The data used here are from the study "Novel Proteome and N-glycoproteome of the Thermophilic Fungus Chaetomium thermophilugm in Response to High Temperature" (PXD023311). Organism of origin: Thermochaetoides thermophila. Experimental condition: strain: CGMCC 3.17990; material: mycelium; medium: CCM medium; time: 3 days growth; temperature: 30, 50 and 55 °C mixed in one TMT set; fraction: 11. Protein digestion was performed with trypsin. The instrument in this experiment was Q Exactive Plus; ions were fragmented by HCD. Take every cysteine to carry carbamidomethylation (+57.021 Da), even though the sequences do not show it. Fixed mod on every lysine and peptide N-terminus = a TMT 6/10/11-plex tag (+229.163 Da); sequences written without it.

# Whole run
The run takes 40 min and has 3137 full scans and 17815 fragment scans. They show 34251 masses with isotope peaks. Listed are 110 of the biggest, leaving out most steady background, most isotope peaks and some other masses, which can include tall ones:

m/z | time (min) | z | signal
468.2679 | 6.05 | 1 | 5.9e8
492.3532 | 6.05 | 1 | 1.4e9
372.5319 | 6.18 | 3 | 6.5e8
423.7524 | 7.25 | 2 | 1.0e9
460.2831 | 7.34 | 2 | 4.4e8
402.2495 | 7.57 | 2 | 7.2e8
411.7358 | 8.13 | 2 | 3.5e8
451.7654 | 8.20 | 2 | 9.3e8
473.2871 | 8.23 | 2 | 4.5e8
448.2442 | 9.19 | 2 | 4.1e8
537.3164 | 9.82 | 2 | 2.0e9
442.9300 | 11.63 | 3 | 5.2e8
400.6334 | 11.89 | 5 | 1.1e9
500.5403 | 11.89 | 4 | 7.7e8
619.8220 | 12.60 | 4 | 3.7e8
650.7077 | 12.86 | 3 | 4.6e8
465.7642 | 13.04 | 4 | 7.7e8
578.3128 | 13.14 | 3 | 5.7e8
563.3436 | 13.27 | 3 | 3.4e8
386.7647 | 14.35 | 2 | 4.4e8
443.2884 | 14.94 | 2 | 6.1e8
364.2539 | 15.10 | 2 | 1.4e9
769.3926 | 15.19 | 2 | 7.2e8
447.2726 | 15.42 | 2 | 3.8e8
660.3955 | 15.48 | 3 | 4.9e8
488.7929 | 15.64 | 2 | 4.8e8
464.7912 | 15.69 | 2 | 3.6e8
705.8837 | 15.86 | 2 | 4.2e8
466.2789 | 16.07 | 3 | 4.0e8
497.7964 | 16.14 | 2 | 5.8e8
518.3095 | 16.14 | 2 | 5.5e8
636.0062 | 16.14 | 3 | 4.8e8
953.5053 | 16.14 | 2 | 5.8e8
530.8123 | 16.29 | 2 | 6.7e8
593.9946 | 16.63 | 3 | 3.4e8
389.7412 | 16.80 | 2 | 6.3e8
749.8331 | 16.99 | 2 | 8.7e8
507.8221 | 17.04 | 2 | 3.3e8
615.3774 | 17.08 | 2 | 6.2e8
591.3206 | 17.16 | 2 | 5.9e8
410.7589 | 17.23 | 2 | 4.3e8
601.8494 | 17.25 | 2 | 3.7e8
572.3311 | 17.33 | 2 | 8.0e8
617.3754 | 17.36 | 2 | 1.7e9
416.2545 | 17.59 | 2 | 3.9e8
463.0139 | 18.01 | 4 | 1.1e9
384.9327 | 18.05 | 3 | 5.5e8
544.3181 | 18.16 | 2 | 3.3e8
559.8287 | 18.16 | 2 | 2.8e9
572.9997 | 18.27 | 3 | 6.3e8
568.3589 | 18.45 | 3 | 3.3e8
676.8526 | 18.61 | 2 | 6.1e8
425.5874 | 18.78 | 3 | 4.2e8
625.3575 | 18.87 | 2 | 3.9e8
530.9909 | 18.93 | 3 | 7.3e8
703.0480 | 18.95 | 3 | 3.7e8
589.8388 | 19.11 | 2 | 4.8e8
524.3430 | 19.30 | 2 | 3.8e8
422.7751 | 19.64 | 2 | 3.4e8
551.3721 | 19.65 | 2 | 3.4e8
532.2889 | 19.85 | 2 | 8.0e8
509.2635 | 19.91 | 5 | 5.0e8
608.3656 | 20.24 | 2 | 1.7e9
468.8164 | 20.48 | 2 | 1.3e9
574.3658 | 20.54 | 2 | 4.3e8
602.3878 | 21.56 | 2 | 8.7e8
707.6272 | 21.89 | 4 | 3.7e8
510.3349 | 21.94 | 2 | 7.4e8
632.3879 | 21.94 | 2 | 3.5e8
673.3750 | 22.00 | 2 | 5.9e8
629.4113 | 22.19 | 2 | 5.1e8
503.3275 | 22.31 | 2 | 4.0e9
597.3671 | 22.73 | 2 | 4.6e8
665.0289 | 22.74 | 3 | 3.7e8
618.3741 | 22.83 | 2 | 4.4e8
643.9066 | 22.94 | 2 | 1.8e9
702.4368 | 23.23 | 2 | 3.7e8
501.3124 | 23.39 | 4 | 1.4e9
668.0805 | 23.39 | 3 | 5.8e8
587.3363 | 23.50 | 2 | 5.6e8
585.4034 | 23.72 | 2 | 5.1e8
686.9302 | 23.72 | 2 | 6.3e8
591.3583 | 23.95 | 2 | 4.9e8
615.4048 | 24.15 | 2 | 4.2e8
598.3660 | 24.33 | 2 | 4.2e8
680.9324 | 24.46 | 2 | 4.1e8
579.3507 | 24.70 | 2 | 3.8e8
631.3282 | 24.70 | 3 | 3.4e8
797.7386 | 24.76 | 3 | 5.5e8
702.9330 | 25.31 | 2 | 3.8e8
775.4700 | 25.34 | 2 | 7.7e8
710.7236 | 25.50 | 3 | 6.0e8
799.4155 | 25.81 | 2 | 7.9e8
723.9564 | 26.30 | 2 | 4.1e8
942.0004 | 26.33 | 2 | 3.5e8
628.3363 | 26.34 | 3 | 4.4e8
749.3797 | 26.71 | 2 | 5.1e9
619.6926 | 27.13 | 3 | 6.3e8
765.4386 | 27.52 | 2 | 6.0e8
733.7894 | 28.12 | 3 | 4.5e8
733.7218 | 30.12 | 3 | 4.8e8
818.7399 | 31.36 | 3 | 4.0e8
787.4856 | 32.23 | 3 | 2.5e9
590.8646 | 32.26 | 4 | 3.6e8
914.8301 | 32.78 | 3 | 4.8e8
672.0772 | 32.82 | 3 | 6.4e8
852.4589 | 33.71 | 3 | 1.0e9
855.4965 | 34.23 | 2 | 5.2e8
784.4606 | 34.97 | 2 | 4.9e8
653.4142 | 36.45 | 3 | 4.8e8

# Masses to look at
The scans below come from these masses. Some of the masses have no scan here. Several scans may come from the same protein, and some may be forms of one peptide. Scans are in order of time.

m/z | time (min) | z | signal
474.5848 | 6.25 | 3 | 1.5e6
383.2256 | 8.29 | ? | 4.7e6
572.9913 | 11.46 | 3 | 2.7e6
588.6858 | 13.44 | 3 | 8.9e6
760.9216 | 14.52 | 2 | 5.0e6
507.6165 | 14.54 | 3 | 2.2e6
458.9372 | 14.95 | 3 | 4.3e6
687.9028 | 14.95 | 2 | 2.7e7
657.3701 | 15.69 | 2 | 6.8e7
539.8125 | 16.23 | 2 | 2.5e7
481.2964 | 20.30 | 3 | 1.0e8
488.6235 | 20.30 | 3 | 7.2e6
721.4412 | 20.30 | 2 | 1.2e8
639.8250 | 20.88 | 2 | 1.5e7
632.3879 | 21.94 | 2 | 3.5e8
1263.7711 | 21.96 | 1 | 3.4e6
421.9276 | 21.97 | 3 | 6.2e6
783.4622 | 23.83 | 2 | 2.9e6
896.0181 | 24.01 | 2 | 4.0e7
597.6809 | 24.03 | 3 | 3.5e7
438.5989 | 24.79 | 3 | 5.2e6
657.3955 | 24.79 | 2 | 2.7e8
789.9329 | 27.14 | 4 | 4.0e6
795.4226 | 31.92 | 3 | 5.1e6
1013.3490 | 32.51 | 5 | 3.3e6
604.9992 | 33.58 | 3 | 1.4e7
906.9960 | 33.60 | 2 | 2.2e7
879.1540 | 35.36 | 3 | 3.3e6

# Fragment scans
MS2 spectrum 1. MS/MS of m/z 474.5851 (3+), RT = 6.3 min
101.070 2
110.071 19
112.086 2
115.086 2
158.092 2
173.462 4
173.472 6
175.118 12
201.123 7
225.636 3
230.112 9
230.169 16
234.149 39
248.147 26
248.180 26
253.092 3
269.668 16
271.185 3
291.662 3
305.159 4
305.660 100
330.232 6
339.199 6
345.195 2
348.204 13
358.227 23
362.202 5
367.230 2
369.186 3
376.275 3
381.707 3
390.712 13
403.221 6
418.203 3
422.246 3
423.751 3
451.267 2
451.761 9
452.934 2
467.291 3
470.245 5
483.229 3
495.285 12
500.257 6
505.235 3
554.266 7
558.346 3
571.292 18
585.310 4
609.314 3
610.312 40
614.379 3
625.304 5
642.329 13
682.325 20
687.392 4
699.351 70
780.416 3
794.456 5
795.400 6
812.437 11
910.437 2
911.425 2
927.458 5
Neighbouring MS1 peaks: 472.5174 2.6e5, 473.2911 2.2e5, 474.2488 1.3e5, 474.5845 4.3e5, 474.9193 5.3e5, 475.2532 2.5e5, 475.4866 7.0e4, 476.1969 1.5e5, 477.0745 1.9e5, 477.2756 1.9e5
Fragment matches:
  230.112 y2
  500.257 y4
  571.292 y5
  642.329 y6
  699.351 y7
  812.437 y8
  927.458 y9
  358.227 b1
  495.285 b2
  248.147 b2²⁺
  610.312 b3
  305.660 b3²⁺
  362.202 b4²⁺
  780.416 b5
  390.712 b5²⁺
  369.186 y3-NH3
  483.229 y4-NH3
  554.266 y5-NH3
  625.304 y6-NH3
  682.325 y7-NH3
  795.400 y8-NH3
  910.437 y9-NH3
  381.707 b5-H2O²⁺
  330.232 a1
  467.291 a2
  253.092 int. HD
  101.070 Q immonium
  110.071 H immonium
  112.086 R-NH3 immonium
  230.169 tag ion
Likeliest peptide: QHDIGAANRPN
ID confidence: confident
From: S-adenosyl-L-methionine-dependent methyltransferase (CTHT_0029470, G0S859, Chaetomium thermophilum)

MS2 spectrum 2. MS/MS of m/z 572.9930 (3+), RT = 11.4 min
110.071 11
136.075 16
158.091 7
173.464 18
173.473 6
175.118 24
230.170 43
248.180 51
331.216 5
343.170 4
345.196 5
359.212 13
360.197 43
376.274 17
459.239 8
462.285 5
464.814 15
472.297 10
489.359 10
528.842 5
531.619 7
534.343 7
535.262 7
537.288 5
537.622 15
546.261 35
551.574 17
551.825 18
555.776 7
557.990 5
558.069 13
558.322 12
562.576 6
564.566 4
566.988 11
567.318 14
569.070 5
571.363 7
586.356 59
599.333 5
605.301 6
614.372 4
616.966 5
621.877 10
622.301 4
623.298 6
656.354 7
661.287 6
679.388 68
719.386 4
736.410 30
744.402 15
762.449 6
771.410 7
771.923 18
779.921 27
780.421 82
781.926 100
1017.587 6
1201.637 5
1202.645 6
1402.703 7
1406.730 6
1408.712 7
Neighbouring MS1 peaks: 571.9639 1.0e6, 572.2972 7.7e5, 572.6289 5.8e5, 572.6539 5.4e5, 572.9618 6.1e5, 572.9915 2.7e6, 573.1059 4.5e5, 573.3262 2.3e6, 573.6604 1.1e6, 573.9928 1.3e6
Fragment matches:
  175.118 y1
  360.197 y3
  546.261 y5
  661.287 y6
  359.212 b1
  472.297 b2
  571.363 b3
  464.814 b4²⁺
  528.842 b5²⁺
  586.356 b6²⁺
  621.877 b7²⁺
  679.388 b8²⁺
  736.410 b9²⁺
  771.923 b10²⁺
  158.091 y1-NH3
  343.170 y3-NH3
  331.216 a1
  566.988 p-H2O³⁺
  567.318 p-NH3³⁺
  230.170 tag ion
Likeliest peptide: ELVKQDADNAR
ID confidence: confident
From: Nucleoporin NUP49 (NUP49, G0S4X2, Chaetomium thermophilum)

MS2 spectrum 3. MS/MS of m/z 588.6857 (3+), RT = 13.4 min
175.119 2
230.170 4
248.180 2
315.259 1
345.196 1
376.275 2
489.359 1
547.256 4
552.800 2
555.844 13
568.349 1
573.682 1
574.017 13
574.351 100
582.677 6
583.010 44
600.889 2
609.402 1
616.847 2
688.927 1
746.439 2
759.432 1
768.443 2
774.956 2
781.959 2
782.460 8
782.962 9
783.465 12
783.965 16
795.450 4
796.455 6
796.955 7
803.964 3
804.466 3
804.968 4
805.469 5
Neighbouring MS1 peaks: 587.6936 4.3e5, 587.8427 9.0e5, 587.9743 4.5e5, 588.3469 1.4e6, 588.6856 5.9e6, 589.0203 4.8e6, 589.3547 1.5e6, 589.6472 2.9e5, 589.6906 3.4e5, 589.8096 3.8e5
Fragment matches: none made
Likeliest peptide: unassigned

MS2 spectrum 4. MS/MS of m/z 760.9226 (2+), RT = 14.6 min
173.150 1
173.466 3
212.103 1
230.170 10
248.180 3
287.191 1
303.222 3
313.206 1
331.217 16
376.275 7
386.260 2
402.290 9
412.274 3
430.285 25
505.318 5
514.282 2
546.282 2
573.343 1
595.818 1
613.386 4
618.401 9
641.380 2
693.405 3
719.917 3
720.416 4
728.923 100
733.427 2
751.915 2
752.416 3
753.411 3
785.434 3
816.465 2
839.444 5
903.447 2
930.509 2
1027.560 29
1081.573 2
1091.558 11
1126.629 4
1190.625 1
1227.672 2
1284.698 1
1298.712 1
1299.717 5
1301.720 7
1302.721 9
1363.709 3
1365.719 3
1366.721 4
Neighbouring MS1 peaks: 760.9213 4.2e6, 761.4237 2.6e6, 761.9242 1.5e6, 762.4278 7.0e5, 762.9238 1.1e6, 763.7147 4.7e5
Fragment matches:
  376.275 y1
  505.318 y2
  618.401 y3
  733.427 y4
  1091.558 y7
  546.282 y7²⁺
  1190.625 y8
  595.818 y8²⁺
  331.217 b1
  430.285 b2
  641.380 b4
  903.447 b6
  816.465 y5-CH4SO
  930.509 y6-CH4SO
  1027.560 y7-CH4SO
  514.282 y7-CH4SO²⁺
  1126.629 y8-CH4SO
  412.274 b2-H2O
  839.444 b6-CH4SO
  1081.573 b8-CH4SO
  303.222 a1
  402.290 a2
  613.386 a4
  728.923 p-CH4SO²⁺
  751.915 p-H2O²⁺
  230.170 tag ion
  752.416 p-H2O²⁺ isotope
Likeliest peptide: TVPNM[+15.9949]DIEK
ID confidence: confident
From: Glutamate carboxypeptidase-like protein (CTHT_0040340, G0S9Y6, Chaetomium thermophilum)

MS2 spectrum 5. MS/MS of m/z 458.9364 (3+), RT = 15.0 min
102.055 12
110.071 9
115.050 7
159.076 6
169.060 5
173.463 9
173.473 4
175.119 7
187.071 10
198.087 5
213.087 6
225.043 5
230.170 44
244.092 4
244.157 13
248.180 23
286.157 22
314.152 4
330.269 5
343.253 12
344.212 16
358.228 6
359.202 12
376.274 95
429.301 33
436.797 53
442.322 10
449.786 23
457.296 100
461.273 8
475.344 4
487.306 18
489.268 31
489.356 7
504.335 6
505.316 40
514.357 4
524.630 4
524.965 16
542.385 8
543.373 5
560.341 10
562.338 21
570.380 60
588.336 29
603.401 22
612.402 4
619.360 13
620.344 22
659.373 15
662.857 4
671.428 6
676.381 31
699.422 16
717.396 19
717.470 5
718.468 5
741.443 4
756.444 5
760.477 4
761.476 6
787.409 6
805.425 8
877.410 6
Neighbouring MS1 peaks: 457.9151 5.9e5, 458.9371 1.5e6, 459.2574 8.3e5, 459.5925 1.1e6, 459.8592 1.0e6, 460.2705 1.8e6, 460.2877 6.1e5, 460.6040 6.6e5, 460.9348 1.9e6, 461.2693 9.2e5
Fragment matches:
  376.274 y1
  505.316 y2
  562.338 y3
  619.360 y4
  676.381 y5
  805.425 y6
  344.212 b2
  457.296 b3
  570.380 b4
  699.422 b5
  756.444 b6
  487.306 y2-H2O
  244.157 y2-H2O²⁺
  787.409 y6-H2O
  429.301 a3
  542.385 a4
  671.428 a5
  115.050 int. GG
  159.076 int. EG-CO
  169.060 int. EG-H2O
  187.071 int. EG
  244.092 int. EGG
  102.055 E immonium
  230.170 tag ion
Likeliest peptide: GGIIEGGGEK
ID confidence: confident
From: TAP42-like protein (CTHT_0032550, G0S579, Chaetomium thermophilum)

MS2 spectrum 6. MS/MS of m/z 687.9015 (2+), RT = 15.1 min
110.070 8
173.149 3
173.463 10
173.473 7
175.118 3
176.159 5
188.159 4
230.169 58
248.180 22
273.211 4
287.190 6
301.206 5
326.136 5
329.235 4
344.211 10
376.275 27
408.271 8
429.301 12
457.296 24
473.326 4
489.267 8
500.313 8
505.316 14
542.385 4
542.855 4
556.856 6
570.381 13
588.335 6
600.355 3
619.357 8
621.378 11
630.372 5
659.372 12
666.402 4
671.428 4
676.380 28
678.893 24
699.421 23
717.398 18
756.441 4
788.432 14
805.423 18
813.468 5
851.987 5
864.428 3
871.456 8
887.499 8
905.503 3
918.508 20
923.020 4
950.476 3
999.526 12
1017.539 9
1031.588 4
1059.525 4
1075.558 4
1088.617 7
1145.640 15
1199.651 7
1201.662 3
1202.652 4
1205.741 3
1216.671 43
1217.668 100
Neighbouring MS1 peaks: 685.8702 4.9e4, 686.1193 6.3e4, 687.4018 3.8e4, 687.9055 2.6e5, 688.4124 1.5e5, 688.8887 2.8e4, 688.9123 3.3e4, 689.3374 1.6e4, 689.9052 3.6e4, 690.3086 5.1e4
The same neutral mass as scan 5, in a different charge state and at about the same time. The peaks in common include scan 5's b4, b5, b6, y1, y2, y4, y5 and y6.
Fragment matches:
  376.275 y1
  505.316 y2
  619.357 y4
  676.380 y5
  805.423 y6
  918.508 y7
  1031.588 y8
  1088.617 y9
  287.190 b1
  344.211 b2
  457.296 b3
  570.381 b4
  699.421 b5
  756.441 b6
  813.468 b7
  999.526 b9
  429.301 a3
  542.385 a4
  671.428 a5
  678.893 p-H2O²⁺
  230.169 tag ion
Likeliest peptide: GGIIEGGGEK
ID confidence: confident
From: TAP42-like protein (CTHT_0032550, G0S579, Chaetomium thermophilum)
Probable second peptide in the scan: AGMVAPDEK (2+, m/z 688.38): b3 489.267, b4 588.335, b5 659.372, y4 717.398, y5 788.432, b7 871.456, y6 887.499, y8 1075.558

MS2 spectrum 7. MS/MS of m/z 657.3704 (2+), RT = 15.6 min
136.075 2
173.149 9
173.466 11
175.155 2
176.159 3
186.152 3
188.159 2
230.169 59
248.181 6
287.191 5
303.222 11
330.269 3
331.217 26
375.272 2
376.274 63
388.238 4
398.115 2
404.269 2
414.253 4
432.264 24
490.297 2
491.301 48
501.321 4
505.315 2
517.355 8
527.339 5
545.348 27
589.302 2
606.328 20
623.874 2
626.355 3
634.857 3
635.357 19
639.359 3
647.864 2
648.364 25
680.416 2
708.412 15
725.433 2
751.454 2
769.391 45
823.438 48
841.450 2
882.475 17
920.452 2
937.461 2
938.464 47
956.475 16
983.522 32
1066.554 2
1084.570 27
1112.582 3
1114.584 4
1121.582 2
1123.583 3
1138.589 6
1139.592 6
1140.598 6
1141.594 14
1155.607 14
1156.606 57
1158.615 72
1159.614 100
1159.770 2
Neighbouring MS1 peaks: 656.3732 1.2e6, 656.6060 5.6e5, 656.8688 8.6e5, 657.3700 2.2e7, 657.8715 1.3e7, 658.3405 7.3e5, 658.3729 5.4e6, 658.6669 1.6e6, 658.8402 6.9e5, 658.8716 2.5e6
Fragment matches:
  376.274 y1
  491.301 y2
  606.328 y3
  769.391 y4
  882.475 y5
  983.522 y6
  331.217 b1
  432.264 b2
  545.348 b3
  708.412 b4
  823.438 b5
  938.464 b6
  589.302 y3-NH3
  414.253 b2-H2O
  527.339 b3-H2O
  920.452 b6-H2O
  303.222 a1
  404.269 a2
  517.355 a3
  680.416 a4
  648.364 p-H2O²⁺
  136.075 Y immonium
  230.169 tag ion
Likeliest peptide: TTIYDDK
ID confidence: confident
From: Glutamate carboxypeptidase-like protein (CTHT_0040340, G0S9Y6, Chaetomium thermophilum)

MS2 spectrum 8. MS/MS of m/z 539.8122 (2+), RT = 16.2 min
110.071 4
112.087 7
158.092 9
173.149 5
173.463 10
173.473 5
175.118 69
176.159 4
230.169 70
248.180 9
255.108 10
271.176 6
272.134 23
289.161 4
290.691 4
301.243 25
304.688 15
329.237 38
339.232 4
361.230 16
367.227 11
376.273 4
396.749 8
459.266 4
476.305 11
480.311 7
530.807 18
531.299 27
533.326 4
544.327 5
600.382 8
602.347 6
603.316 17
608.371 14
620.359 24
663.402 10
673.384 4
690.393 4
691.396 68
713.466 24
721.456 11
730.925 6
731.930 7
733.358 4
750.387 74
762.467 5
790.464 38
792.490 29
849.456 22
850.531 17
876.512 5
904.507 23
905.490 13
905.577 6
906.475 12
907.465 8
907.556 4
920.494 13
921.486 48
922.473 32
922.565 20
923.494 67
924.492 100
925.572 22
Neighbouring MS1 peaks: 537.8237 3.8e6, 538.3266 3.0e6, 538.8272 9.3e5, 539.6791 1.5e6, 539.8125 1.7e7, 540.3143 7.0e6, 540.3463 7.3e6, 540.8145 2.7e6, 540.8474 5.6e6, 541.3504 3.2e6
Fragment matches:
  175.118 y1
  289.161 y2
  459.266 y4
  603.316 y6
  750.387 y7
  329.237 b1
  476.305 b2
  533.326 b3
  620.359 b4
  691.396 b5
  790.464 b6
  904.507 b7
  158.092 y1-NH3
  272.134 y2-NH3
  733.358 y7-NH3
  602.347 b4-H2O
  673.384 b5-H2O
  301.243 a1
  663.402 a5
  762.467 a6
  876.512 a7
  530.807 p-H2O²⁺
  531.299 p-NH3²⁺
  112.087 R-NH3 immonium
  230.169 tag ion
Likeliest peptide: VFGSAVNR
ID confidence: confident
From: Putative phosphate metabolism protein (CTHT_0037950, G0S887, Chaetomium thermophilum)

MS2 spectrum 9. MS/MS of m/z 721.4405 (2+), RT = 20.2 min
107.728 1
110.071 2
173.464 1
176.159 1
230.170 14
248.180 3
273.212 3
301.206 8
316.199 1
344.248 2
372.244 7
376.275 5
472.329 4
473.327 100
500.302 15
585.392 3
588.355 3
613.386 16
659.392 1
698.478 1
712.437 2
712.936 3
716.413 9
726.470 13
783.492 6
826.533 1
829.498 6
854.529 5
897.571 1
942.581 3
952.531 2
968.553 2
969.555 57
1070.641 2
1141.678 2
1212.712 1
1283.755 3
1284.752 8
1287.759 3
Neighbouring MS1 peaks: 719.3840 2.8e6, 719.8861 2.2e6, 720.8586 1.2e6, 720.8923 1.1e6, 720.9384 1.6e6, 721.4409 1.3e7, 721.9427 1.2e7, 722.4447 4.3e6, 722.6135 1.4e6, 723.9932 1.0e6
Fragment matches:
  376.275 y1
  473.327 y2
  588.355 y3
  659.392 y4
  716.413 y5
  829.498 y6
  942.581 y7
  1070.641 y8
  1141.678 y9
  301.206 b1
  372.244 b2
  500.302 b3
  613.386 b4
  726.470 b5
  783.492 b6
  854.529 b7
  969.555 b8
  952.531 b8-NH3
  273.212 a1
  344.248 a2
  585.392 a4
  698.478 a5
  826.533 a7
  712.437 p-H2O²⁺
  230.170 tag ion
  712.936 p-H2O²⁺ isotope
Likeliest peptide: AAQLLGADPK
ID confidence: confident
From: Glutathione S-transferase-like protein (CTHT_0020140, G0S391, Chaetomium thermophilum)

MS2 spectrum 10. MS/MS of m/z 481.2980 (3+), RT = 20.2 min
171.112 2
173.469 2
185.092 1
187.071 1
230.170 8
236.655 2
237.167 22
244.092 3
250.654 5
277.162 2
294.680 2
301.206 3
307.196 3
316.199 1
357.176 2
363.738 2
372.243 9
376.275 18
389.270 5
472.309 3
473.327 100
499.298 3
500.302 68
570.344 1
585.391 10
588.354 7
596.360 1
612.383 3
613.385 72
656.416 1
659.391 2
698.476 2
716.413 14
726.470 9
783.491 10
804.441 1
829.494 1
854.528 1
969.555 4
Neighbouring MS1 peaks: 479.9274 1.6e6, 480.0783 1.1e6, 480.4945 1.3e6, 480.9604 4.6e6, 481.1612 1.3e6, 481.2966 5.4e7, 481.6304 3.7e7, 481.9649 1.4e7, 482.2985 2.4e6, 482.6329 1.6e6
Same neutral mass as scan 9, at another charge and at about the same time. Shared peaks include that scan's b7, b8, y1, y2, y3, y4, y5 and y6.
Fragment matches:
  376.275 y1
  473.327 y2
  237.167 y2²⁺
  588.354 y3
  294.680 y3²⁺
  659.391 y4
  716.413 y5
  829.494 y6
  301.206 b1
  372.243 b2
  500.302 b3
  613.385 b4
  726.470 b5
  783.491 b6
  854.528 b7
  969.555 b8
  570.344 y3-H2O
  596.360 b4-NH3
  472.309 a3
  585.391 a4
  698.476 a5
  171.112 int. LG
  187.071 int. AD
  244.092 int. GAD
  357.176 int. LGAD
  230.170 tag ion
Likeliest peptide: AAQLLGADPK
ID confidence: confident
From: Glutathione S-transferase-like protein (CTHT_0020140, G0S391, Chaetomium thermophilum)

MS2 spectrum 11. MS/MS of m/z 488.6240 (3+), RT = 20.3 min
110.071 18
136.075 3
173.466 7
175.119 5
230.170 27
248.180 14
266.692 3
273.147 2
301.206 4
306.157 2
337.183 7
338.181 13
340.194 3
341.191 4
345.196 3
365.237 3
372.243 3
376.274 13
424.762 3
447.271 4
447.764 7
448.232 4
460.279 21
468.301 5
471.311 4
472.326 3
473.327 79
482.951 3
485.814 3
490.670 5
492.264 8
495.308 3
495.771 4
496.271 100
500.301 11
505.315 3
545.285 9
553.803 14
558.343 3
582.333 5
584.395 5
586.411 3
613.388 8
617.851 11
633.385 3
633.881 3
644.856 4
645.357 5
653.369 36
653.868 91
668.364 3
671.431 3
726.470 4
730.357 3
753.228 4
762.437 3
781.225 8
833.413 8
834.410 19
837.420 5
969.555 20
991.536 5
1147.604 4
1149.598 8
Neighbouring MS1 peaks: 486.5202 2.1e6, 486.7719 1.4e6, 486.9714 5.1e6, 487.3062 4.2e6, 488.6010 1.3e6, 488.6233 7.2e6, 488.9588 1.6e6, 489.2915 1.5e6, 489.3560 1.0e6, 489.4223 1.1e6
Compared with scan 10, the neutral mass is about 21.98 Da heavier. Recurring here: scan 10's b1, b2, b3, b4, b5, y1 and y2. Shifted by that mass: that scan's b8 to 991.536.
Fragment matches:
  376.274 y1
  473.327 y2
  341.191 y4²⁺
  582.333 y9²⁺
  301.206 b1
  372.243 b2
  500.301 b3
  613.388 b4
  726.470 b5
  991.536 b8
  482.951 p-NH3³⁺
  230.170 tag ion
Likeliest peptide: AAQLLGADPK, carrying a sodium ion in place of a proton (+21.982 Da) at an undetermined site
ID confidence: probable
From: Glutathione S-transferase-like protein (CTHT_0020140, G0S391, Chaetomium thermophilum)

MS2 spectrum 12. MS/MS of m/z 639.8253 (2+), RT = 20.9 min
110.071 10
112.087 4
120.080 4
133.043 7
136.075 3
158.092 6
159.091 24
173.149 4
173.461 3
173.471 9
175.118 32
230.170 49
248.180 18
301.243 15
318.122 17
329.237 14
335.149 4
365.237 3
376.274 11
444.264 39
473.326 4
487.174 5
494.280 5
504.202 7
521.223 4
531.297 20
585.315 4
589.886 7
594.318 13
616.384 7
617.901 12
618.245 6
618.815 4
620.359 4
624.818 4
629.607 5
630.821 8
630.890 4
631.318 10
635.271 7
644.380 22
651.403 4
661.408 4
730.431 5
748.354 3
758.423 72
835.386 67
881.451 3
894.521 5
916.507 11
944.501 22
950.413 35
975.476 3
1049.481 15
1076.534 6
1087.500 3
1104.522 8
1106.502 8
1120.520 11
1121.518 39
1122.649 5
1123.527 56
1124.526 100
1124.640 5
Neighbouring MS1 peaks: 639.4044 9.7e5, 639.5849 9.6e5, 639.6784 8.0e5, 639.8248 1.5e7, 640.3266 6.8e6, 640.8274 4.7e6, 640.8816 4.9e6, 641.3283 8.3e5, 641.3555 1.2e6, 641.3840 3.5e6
Fragment matches:
  175.118 y1
  335.149 y2
  521.223 y3
  635.271 y4
  748.354 y5
  835.386 y6
  950.413 y7
  329.237 b1
  444.264 b2
  531.297 b3
  644.380 b4
  758.423 b5
  944.501 b6
  1104.522 b7
  158.092 y1-NH3
  318.122 y2-NH3
  504.202 y3-NH3
  618.245 y4-NH3
  1087.500 b7-NH3
  301.243 a1
  616.384 a4
  730.431 a5
  916.507 a6
  1076.534 a7
  630.821 p-H2O²⁺
  631.318 p-NH3²⁺
  112.087 R-NH3 immonium
  133.043 C(cam) immonium
  159.091 W immonium
  230.170 tag ion
Likeliest peptide: VDSINWCR
ID confidence: confident
From: Putative phosphate metabolism protein (CTHT_0037950, G0S887, Chaetomium thermophilum)

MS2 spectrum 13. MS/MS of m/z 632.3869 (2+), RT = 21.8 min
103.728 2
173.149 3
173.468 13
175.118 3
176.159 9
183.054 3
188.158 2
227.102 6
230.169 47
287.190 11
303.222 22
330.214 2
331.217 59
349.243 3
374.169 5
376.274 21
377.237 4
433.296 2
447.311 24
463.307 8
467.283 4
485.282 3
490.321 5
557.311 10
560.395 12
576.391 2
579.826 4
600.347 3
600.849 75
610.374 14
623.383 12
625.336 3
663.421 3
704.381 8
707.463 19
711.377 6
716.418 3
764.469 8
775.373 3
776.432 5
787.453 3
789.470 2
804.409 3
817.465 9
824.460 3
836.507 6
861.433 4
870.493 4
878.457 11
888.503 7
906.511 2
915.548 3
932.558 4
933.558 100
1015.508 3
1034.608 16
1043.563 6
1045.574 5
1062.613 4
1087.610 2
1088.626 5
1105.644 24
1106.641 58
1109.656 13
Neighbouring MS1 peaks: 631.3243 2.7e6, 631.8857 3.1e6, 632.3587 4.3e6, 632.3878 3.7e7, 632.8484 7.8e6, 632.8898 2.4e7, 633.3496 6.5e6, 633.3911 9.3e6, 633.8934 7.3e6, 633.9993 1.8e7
Fragment matches:
  376.274 y1
  447.311 y2
  560.395 y3
  707.463 y4
  836.507 y5
  933.558 y6
  467.283 y6²⁺
  331.217 b1
  557.311 b3
  704.381 b4
  817.465 b5
  888.503 b6
  915.548 y6-H2O
  870.493 b6-H2O
  303.222 a1
  789.470 a5
  623.383 p-H2O²⁺
  227.102 int. PE
  374.169 int. PEF
  230.169 tag ion
Likeliest peptide: TPEFLAK
ID confidence: confident
From: Glutathione S-transferase-like protein (CTHT_0020140, G0S391, Chaetomium thermophilum)

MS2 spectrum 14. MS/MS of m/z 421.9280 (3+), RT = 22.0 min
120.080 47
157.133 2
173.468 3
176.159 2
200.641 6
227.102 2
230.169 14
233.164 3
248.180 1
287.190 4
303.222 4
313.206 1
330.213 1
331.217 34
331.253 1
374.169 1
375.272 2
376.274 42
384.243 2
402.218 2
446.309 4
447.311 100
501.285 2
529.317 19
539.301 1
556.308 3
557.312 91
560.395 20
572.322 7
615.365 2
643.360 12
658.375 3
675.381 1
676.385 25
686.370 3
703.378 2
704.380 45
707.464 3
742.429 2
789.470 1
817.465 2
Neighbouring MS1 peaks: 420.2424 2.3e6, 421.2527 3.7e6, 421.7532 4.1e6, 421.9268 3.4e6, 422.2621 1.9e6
The same neutral mass as scan 13, in a different charge state and at about the same time. The peaks in common include that scan's b1, b3, b4, b5, y1, y2, y3 and y4.
Fragment matches:
  376.274 y1
  447.311 y2
  560.395 y3
  707.464 y4
  331.217 b1
  557.312 b3
  704.380 b4
  817.465 b5
  539.301 b3-H2O
  686.370 b4-H2O
  303.222 a1
  529.317 a3
  676.385 a4
  789.470 a5
  227.102 int. PE
  374.169 int. PEF
  120.080 F immonium
  230.169 tag ion
Likeliest peptide: TPEFLAK
ID confidence: confident
From: Glutathione S-transferase-like protein (CTHT_0020140, G0S391, Chaetomium thermophilum)

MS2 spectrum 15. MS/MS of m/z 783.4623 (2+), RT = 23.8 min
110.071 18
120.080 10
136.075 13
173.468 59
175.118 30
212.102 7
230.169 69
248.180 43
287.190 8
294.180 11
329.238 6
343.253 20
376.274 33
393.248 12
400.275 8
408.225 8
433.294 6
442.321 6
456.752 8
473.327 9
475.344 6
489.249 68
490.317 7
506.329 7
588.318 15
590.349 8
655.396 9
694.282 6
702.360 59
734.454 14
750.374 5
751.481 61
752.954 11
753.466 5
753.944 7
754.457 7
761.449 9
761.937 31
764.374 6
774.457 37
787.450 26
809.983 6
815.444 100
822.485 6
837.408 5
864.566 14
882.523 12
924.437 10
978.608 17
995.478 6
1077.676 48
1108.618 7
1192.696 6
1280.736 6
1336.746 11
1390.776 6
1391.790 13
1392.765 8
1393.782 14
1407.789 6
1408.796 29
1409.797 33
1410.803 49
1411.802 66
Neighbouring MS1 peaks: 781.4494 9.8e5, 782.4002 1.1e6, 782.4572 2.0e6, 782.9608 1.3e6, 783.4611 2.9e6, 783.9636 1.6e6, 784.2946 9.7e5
Fragment matches:
  175.118 y1
  751.481 y7
  864.566 y8
  978.608 y9
  1077.676 y10
  1192.696 y11
  287.190 b1
  489.249 b3
  588.318 b4
  702.360 b5
  815.444 b6
  1108.618 b9
  734.454 y7-NH3
  787.450 a6
  774.457 p-H2O²⁺
  294.180 int. PPV
  393.248 int. PPVV
  506.329 int. PPVVL
  230.169 tag ion
Likeliest peptide: GSDVNLPPVVLAR
ID confidence: confident
From: Glutamate carboxypeptidase-like protein (CTHT_0040340, G0S9Y6, Chaetomium thermophilum)

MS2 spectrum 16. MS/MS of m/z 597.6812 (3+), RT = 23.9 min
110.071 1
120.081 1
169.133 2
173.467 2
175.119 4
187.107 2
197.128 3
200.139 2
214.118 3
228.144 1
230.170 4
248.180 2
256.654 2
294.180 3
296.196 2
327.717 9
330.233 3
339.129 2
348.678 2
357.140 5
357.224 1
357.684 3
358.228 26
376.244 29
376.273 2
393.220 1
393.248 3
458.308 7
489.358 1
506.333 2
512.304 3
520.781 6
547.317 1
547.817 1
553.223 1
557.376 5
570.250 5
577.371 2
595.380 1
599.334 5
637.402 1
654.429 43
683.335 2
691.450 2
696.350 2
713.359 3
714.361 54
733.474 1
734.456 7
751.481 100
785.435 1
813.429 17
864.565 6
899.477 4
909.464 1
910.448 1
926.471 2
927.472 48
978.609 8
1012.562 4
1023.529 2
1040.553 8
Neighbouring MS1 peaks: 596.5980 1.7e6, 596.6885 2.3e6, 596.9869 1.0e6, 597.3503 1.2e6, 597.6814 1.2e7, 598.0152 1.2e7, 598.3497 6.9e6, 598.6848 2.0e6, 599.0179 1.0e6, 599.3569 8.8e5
Relative to scan 15, the neutral mass is about 225.11 Da heavier. Shared peaks include scan 15's y1, y7, y8 and y9. Moved by the same mass: that scan's b1 to 512.304 (b3 here), b3 to 714.361 (b5 here), b4 to 813.429 (b6 here), b5 to 927.472 (b7 here), b6 to 1040.553 (b8 here).
Fragment matches:
  175.119 y1
  458.308 y4
  557.376 y5
  654.429 y6
  327.717 y6²⁺
  751.481 y7
  376.244 y7²⁺
  864.565 y8
  978.609 y9
  358.228 b1
  512.304 b3
  599.334 b4
  714.361 b5
  813.429 b6
  927.472 b7
  1040.553 b8
  228.144 y2-H2O
  637.402 y6-NH3
  734.456 y7-NH3
  696.350 b5-H2O
  909.464 b7-H2O
  910.448 b7-NH3
  1023.529 b8-NH3
  330.233 a1
  785.435 a6
  899.477 a7
  1012.562 a8
  169.133 int. PV-CO
  197.128 int. PV
  214.118 int. VN
  294.180 int. PPV
  296.196 int. PVV
  357.140 int. PGSD
  393.248 int. PPVV
  506.333 int. PPVVL
  570.250 int. PGSDVN
  577.371 int. PPVVLA
  230.170 tag ion
Likeliest peptide: QPGSDVNLPPVVLAR
ID confidence: confident
From: Glutamate carboxypeptidase-like protein (CTHT_0040340, G0S9Y6, Chaetomium thermophilum)

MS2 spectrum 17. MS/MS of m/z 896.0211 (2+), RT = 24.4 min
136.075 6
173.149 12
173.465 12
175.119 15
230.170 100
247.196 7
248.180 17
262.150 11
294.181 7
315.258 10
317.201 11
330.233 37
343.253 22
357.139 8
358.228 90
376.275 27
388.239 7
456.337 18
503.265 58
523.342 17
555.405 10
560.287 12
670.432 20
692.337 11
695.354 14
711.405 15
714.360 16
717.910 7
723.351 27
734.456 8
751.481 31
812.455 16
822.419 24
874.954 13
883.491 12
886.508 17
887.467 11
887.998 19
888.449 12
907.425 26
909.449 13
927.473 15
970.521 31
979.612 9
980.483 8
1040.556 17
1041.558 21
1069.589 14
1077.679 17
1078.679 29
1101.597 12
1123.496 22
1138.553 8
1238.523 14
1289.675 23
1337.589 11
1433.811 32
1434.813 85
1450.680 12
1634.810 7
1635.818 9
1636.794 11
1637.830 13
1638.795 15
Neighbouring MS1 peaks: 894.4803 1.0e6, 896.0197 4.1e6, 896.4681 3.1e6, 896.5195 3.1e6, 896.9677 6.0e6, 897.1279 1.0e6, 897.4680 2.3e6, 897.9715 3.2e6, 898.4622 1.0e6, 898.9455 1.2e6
The same neutral mass as scan 16, in a different charge state and at about the same time. The peaks in common include scan 16's b1, b5, b7, b8, y1 and y7.
Fragment matches:
  175.119 y1
  751.481 y7
  1077.679 y10
  1433.811 y14
  358.228 b1
  714.360 b5
  927.473 b7
  1040.556 b8
  734.456 y7-NH3
  330.233 a1
  294.181 int. PPV
  357.139 int. PGSD
  230.170 tag ion
  1041.558 b8 isotope
Likeliest peptide: QPGSDVNLPPVVLAR
ID confidence: probable
From: Glutamate carboxypeptidase-like protein (CTHT_0040340, G0S9Y6, Chaetomium thermophilum)

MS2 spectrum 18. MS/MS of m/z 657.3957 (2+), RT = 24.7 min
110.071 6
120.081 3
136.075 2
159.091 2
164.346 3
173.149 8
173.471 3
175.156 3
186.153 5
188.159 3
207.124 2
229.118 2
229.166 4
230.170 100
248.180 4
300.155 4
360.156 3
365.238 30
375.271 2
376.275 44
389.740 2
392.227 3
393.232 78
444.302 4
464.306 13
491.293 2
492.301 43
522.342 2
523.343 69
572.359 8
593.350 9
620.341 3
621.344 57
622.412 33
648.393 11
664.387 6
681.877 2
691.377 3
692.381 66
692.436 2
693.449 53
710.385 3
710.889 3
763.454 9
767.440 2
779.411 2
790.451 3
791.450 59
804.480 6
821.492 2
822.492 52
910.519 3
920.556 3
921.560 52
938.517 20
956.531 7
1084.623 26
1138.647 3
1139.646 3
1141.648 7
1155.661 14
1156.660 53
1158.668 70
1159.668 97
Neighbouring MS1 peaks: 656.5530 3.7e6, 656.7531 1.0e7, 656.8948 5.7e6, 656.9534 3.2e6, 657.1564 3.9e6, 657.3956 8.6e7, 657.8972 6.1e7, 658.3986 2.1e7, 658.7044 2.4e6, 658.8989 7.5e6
Fragment matches:
  376.275 y1
  523.343 y2
  622.412 y3
  693.449 y4
  822.492 y5
  921.560 y6
  393.232 b1
  492.301 b2
  621.344 b3
  692.381 b4
  791.450 b5
  938.517 b6
  804.480 y5-H2O
  365.238 a1
  464.306 a2
  593.350 a3
  664.387 a4
  763.454 a5
  910.519 a6
  648.393 p-H2O²⁺
  229.118 int. VE
  300.155 int. VEA
  120.081 F immonium
  136.075 Y immonium
  230.170 tag ion
Likeliest peptide: YVEAVFK
ID confidence: confident
From: Glutamate carboxypeptidase-like protein (CTHT_0040340, G0S9Y6, Chaetomium thermophilum)

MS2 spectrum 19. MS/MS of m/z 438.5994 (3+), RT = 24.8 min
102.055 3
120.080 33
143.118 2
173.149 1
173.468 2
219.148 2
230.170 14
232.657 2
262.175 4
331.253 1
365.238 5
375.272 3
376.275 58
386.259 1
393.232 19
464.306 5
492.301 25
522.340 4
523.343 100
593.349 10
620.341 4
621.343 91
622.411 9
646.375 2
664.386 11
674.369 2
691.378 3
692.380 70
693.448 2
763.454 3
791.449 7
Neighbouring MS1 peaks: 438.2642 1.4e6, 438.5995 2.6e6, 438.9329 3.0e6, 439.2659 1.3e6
The same neutral mass as scan 18, at another charge and at about the same time. Shared peaks include scan 18's b2, b3, b4, b5, y1, y2, y3 and y4.
Fragment matches:
  376.275 y1
  523.343 y2
  262.175 y2²⁺
  622.411 y3
  693.448 y4
  393.232 b1
  492.301 b2
  621.343 b3
  692.380 b4
  791.449 b5
  674.369 b4-H2O
  365.238 a1
  464.306 a2
  593.349 a3
  664.386 a4
  763.454 a5
  102.055 E immonium
  120.080 F immonium
  230.170 tag ion
Likeliest peptide: YVEAVFK
ID confidence: confident
From: Glutamate carboxypeptidase-like protein (CTHT_0040340, G0S9Y6, Chaetomium thermophilum)

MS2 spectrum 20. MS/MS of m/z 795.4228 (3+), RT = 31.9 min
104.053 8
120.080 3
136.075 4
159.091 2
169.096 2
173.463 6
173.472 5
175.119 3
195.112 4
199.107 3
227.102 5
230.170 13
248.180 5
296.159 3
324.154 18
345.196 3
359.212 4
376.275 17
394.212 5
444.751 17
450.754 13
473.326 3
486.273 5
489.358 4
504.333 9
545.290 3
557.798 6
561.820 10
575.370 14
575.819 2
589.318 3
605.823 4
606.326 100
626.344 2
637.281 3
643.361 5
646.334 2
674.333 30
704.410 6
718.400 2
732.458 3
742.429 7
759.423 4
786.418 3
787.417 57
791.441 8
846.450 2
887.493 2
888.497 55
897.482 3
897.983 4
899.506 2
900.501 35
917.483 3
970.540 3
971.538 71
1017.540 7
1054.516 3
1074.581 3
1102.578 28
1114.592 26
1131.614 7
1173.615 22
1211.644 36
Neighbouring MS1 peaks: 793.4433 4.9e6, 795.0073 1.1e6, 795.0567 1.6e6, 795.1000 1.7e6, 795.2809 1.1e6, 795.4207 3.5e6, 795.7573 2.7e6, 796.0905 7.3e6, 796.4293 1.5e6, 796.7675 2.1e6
Fragment matches:
  376.275 y1
  504.333 y2
  575.370 y3
  704.410 y4
  791.441 y5
  888.497 y6
  444.751 y6²⁺
  1017.540 y7
  1114.592 y8
  557.798 y8²⁺
  1211.644 y9
  606.326 y9²⁺
  359.212 b1
  545.290 b2
  674.333 b3
  787.417 b4
  900.501 b5
  971.538 b6
  1102.578 b7
  1173.615 b8
  646.334 a3
  759.423 a4
  1074.581 a7
  169.096 int. AP
  195.112 int. PP
  199.107 int. PE-CO
  227.102 int. PE
  324.154 int. PPE
  637.281 int. PPEPSE
  104.053 M immonium
  159.091 W immonium
  230.170 tag ion
Likeliest peptide: EWEILAMAPPEPSEAQK
ID confidence: confident
From: TAP42-like protein (CTHT_0032550, G0S579, Chaetomium thermophilum)

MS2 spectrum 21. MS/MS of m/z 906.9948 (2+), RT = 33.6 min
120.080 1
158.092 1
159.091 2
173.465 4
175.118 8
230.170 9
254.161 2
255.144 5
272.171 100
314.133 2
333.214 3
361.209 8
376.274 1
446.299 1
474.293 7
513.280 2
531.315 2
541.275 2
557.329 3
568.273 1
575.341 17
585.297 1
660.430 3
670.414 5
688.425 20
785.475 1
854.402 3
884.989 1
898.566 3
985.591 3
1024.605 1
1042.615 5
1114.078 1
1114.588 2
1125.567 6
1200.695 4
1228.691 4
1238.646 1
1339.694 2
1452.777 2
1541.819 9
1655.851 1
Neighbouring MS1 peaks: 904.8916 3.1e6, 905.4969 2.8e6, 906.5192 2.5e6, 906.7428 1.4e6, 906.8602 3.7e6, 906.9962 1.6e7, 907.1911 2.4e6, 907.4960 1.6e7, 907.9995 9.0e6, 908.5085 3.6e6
Fragment matches:
  175.118 y1
  272.171 y2
  585.297 y5
  1125.567 y10
  1238.646 y11
  1339.694 y12
  1452.777 y13
  361.209 b1
  474.293 b2
  575.341 b3
  688.425 b4
  785.475 b5
  898.566 b6
  985.591 b7
  1042.615 b8
  1228.691 b9
  1541.819 b12
  158.092 y1-NH3
  254.161 y2-H2O
  255.144 y2-NH3
  568.273 y5-NH3
  557.329 b3-H2O
  670.414 b4-H2O
  1024.605 b8-H2O
  333.214 a1
  446.299 a2
  660.430 a4
  1200.695 a9
  314.133 int. PTD
  541.275 int. PLSGW
  159.091 W immonium
  230.170 tag ion
Likeliest peptide: MLTLPLSGWPTDPR
ID confidence: confident
From: S-adenosyl-L-methionine-dependent methyltransferase (CTHT_0029470, G0S859, Chaetomium thermophilum)

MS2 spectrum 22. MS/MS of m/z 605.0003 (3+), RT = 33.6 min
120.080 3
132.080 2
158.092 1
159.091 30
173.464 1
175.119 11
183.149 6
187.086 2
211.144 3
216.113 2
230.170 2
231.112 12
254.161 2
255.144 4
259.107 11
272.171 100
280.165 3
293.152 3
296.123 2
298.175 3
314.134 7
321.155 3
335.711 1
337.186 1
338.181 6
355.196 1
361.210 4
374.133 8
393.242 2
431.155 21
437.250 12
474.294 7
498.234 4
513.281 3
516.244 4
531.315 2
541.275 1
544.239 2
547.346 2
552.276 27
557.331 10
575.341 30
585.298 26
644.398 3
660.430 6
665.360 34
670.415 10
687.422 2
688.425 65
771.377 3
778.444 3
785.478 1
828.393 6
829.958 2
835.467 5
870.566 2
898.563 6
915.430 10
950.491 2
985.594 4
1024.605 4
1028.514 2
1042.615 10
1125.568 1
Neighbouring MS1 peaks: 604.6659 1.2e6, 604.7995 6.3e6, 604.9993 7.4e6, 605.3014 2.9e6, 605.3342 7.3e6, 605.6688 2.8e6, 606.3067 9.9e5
Same neutral mass as scan 21, in a different charge state and at about the same time. The peaks in common include scan 21's b5, b6, b7, b8, y1, y2, y5 and y10.
Fragment matches:
  175.119 y1
  272.171 y2
  585.298 y5
  293.152 y5²⁺
  771.377 y6
  828.393 y7
  915.430 y8
  1028.514 y9
  1125.568 y10
  361.210 b1
  474.294 b2
  575.341 b3
  688.425 b4
  785.478 b5
  898.563 b6
  985.594 b7
  1042.615 b8
  158.092 y1-NH3
  254.161 y2-H2O
  255.144 y2-NH3
  557.331 b3-H2O
  670.415 b4-H2O
  1024.605 b8-H2O
  547.346 a3
  660.430 a4
  870.566 a6
  183.149 int. LP-CO
  211.144 int. LP
  280.165 int. PLS-H2O
  296.123 int. PTD-H2O
  298.175 int. PLS
  314.134 int. PTD
  355.196 int. PLSG
  541.275 int. PLSGW
  159.091 W immonium
  230.170 tag ion
Likeliest peptide: MLTLPLSGWPTDPR
ID confidence: confident
From: S-adenosyl-L-methionine-dependent methyltransferase (CTHT_0029470, G0S859, Chaetomium thermophilum)

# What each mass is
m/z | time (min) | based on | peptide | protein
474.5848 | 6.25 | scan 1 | QHDIGAANRPN | S-adenosyl-L-methionine-dependent methyltransferase (G0S859)
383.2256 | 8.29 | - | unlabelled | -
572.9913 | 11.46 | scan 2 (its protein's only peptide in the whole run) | ELVKQDADNAR | NUP49 (rests on one peptide)
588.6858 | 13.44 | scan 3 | unlabelled | -
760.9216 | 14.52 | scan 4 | TVPNM[+15.9949]DIEK | Glutamate carboxypeptidase-like protein (G0S9Y6)
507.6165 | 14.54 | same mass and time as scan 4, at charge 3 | TVPNM[+15.9949]DIEK | Glutamate carboxypeptidase-like protein (G0S9Y6)
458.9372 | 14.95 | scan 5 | GGIIEGGGEK | TAP42-like protein (G0S579)
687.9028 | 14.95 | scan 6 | GGIIEGGGEK | TAP42-like protein (G0S579)
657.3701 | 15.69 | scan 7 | TTIYDDK | Glutamate carboxypeptidase-like protein (G0S9Y6)
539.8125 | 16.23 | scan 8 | VFGSAVNR | Putative phosphate metabolism protein (G0S887)
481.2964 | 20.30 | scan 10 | AAQLLGADPK | Glutathione S-transferase-like protein (G0S391)
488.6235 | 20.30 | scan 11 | AAQLLGADPK plus a sodium ion in place of a proton (+21.982 Da), site not determined | Glutathione S-transferase-like protein (G0S391)
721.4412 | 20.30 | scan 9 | AAQLLGADPK | Glutathione S-transferase-like protein (G0S391)
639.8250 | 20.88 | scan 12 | VDSINWCR | Putative phosphate metabolism protein (G0S887)
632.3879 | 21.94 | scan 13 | TPEFLAK | Glutathione S-transferase-like protein (G0S391)
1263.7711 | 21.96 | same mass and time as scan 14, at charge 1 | TPEFLAK | Glutathione S-transferase-like protein (G0S391)
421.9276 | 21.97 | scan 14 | TPEFLAK | Glutathione S-transferase-like protein (G0S391)
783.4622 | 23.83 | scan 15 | GSDVNLPPVVLAR | Glutamate carboxypeptidase-like protein (G0S9Y6)
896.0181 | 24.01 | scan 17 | QPGSDVNLPPVVLAR | Glutamate carboxypeptidase-like protein (G0S9Y6)
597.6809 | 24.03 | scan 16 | QPGSDVNLPPVVLAR | Glutamate carboxypeptidase-like protein (G0S9Y6)
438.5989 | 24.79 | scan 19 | YVEAVFK | Glutamate carboxypeptidase-like protein (G0S9Y6)
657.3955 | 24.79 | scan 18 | YVEAVFK | Glutamate carboxypeptidase-like protein (G0S9Y6)
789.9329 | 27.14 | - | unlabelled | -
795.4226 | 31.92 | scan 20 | EWEILAMAPPEPSEAQK | TAP42-like protein (G0S579)
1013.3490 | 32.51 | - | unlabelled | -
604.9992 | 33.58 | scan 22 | MLTLPLSGWPTDPR | S-adenosyl-L-methionine-dependent methyltransferase (G0S859)
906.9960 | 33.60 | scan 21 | MLTLPLSGWPTDPR | S-adenosyl-L-methionine-dependent methyltransferase (G0S859)
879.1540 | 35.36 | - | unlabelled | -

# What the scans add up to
- Scans 1, 21 and 22: 2 peptides of S-adenosyl-L-methionine-dependent methyltransferase (CTHT_0029470, G0S859, Chaetomium thermophilum). These scans cover residues 249-273 of its 315 residues.
- Scans 4, 7, 15, 16, 17, 18 and 19: 5 peptides of Glutamate carboxypeptidase-like protein (CTHT_0040340, G0S9Y6, Chaetomium thermophilum). These scans cover residues 153-167, 379-385, 428-436 and 444-450 of its 560 residues.
- Scans 5, 6 and 20: 2 peptides of TAP42-like protein (CTHT_0032550, G0S579, Chaetomium thermophilum). These scans cover residues 220-236 and 327-336 of its 379 residues.
- Scans 8 and 12: 2 peptides of Putative phosphate metabolism protein (CTHT_0037950, G0S887, Chaetomium thermophilum). These scans cover residues 210-217 and 308-315 of its 874 residues.
- Scans 9, 10, 11, 13 and 14: 2 peptides of Glutathione S-transferase-like protein (CTHT_0020140, G0S391, Chaetomium thermophilum). These scans cover residues 44-50 and 85-94 of its 222 residues.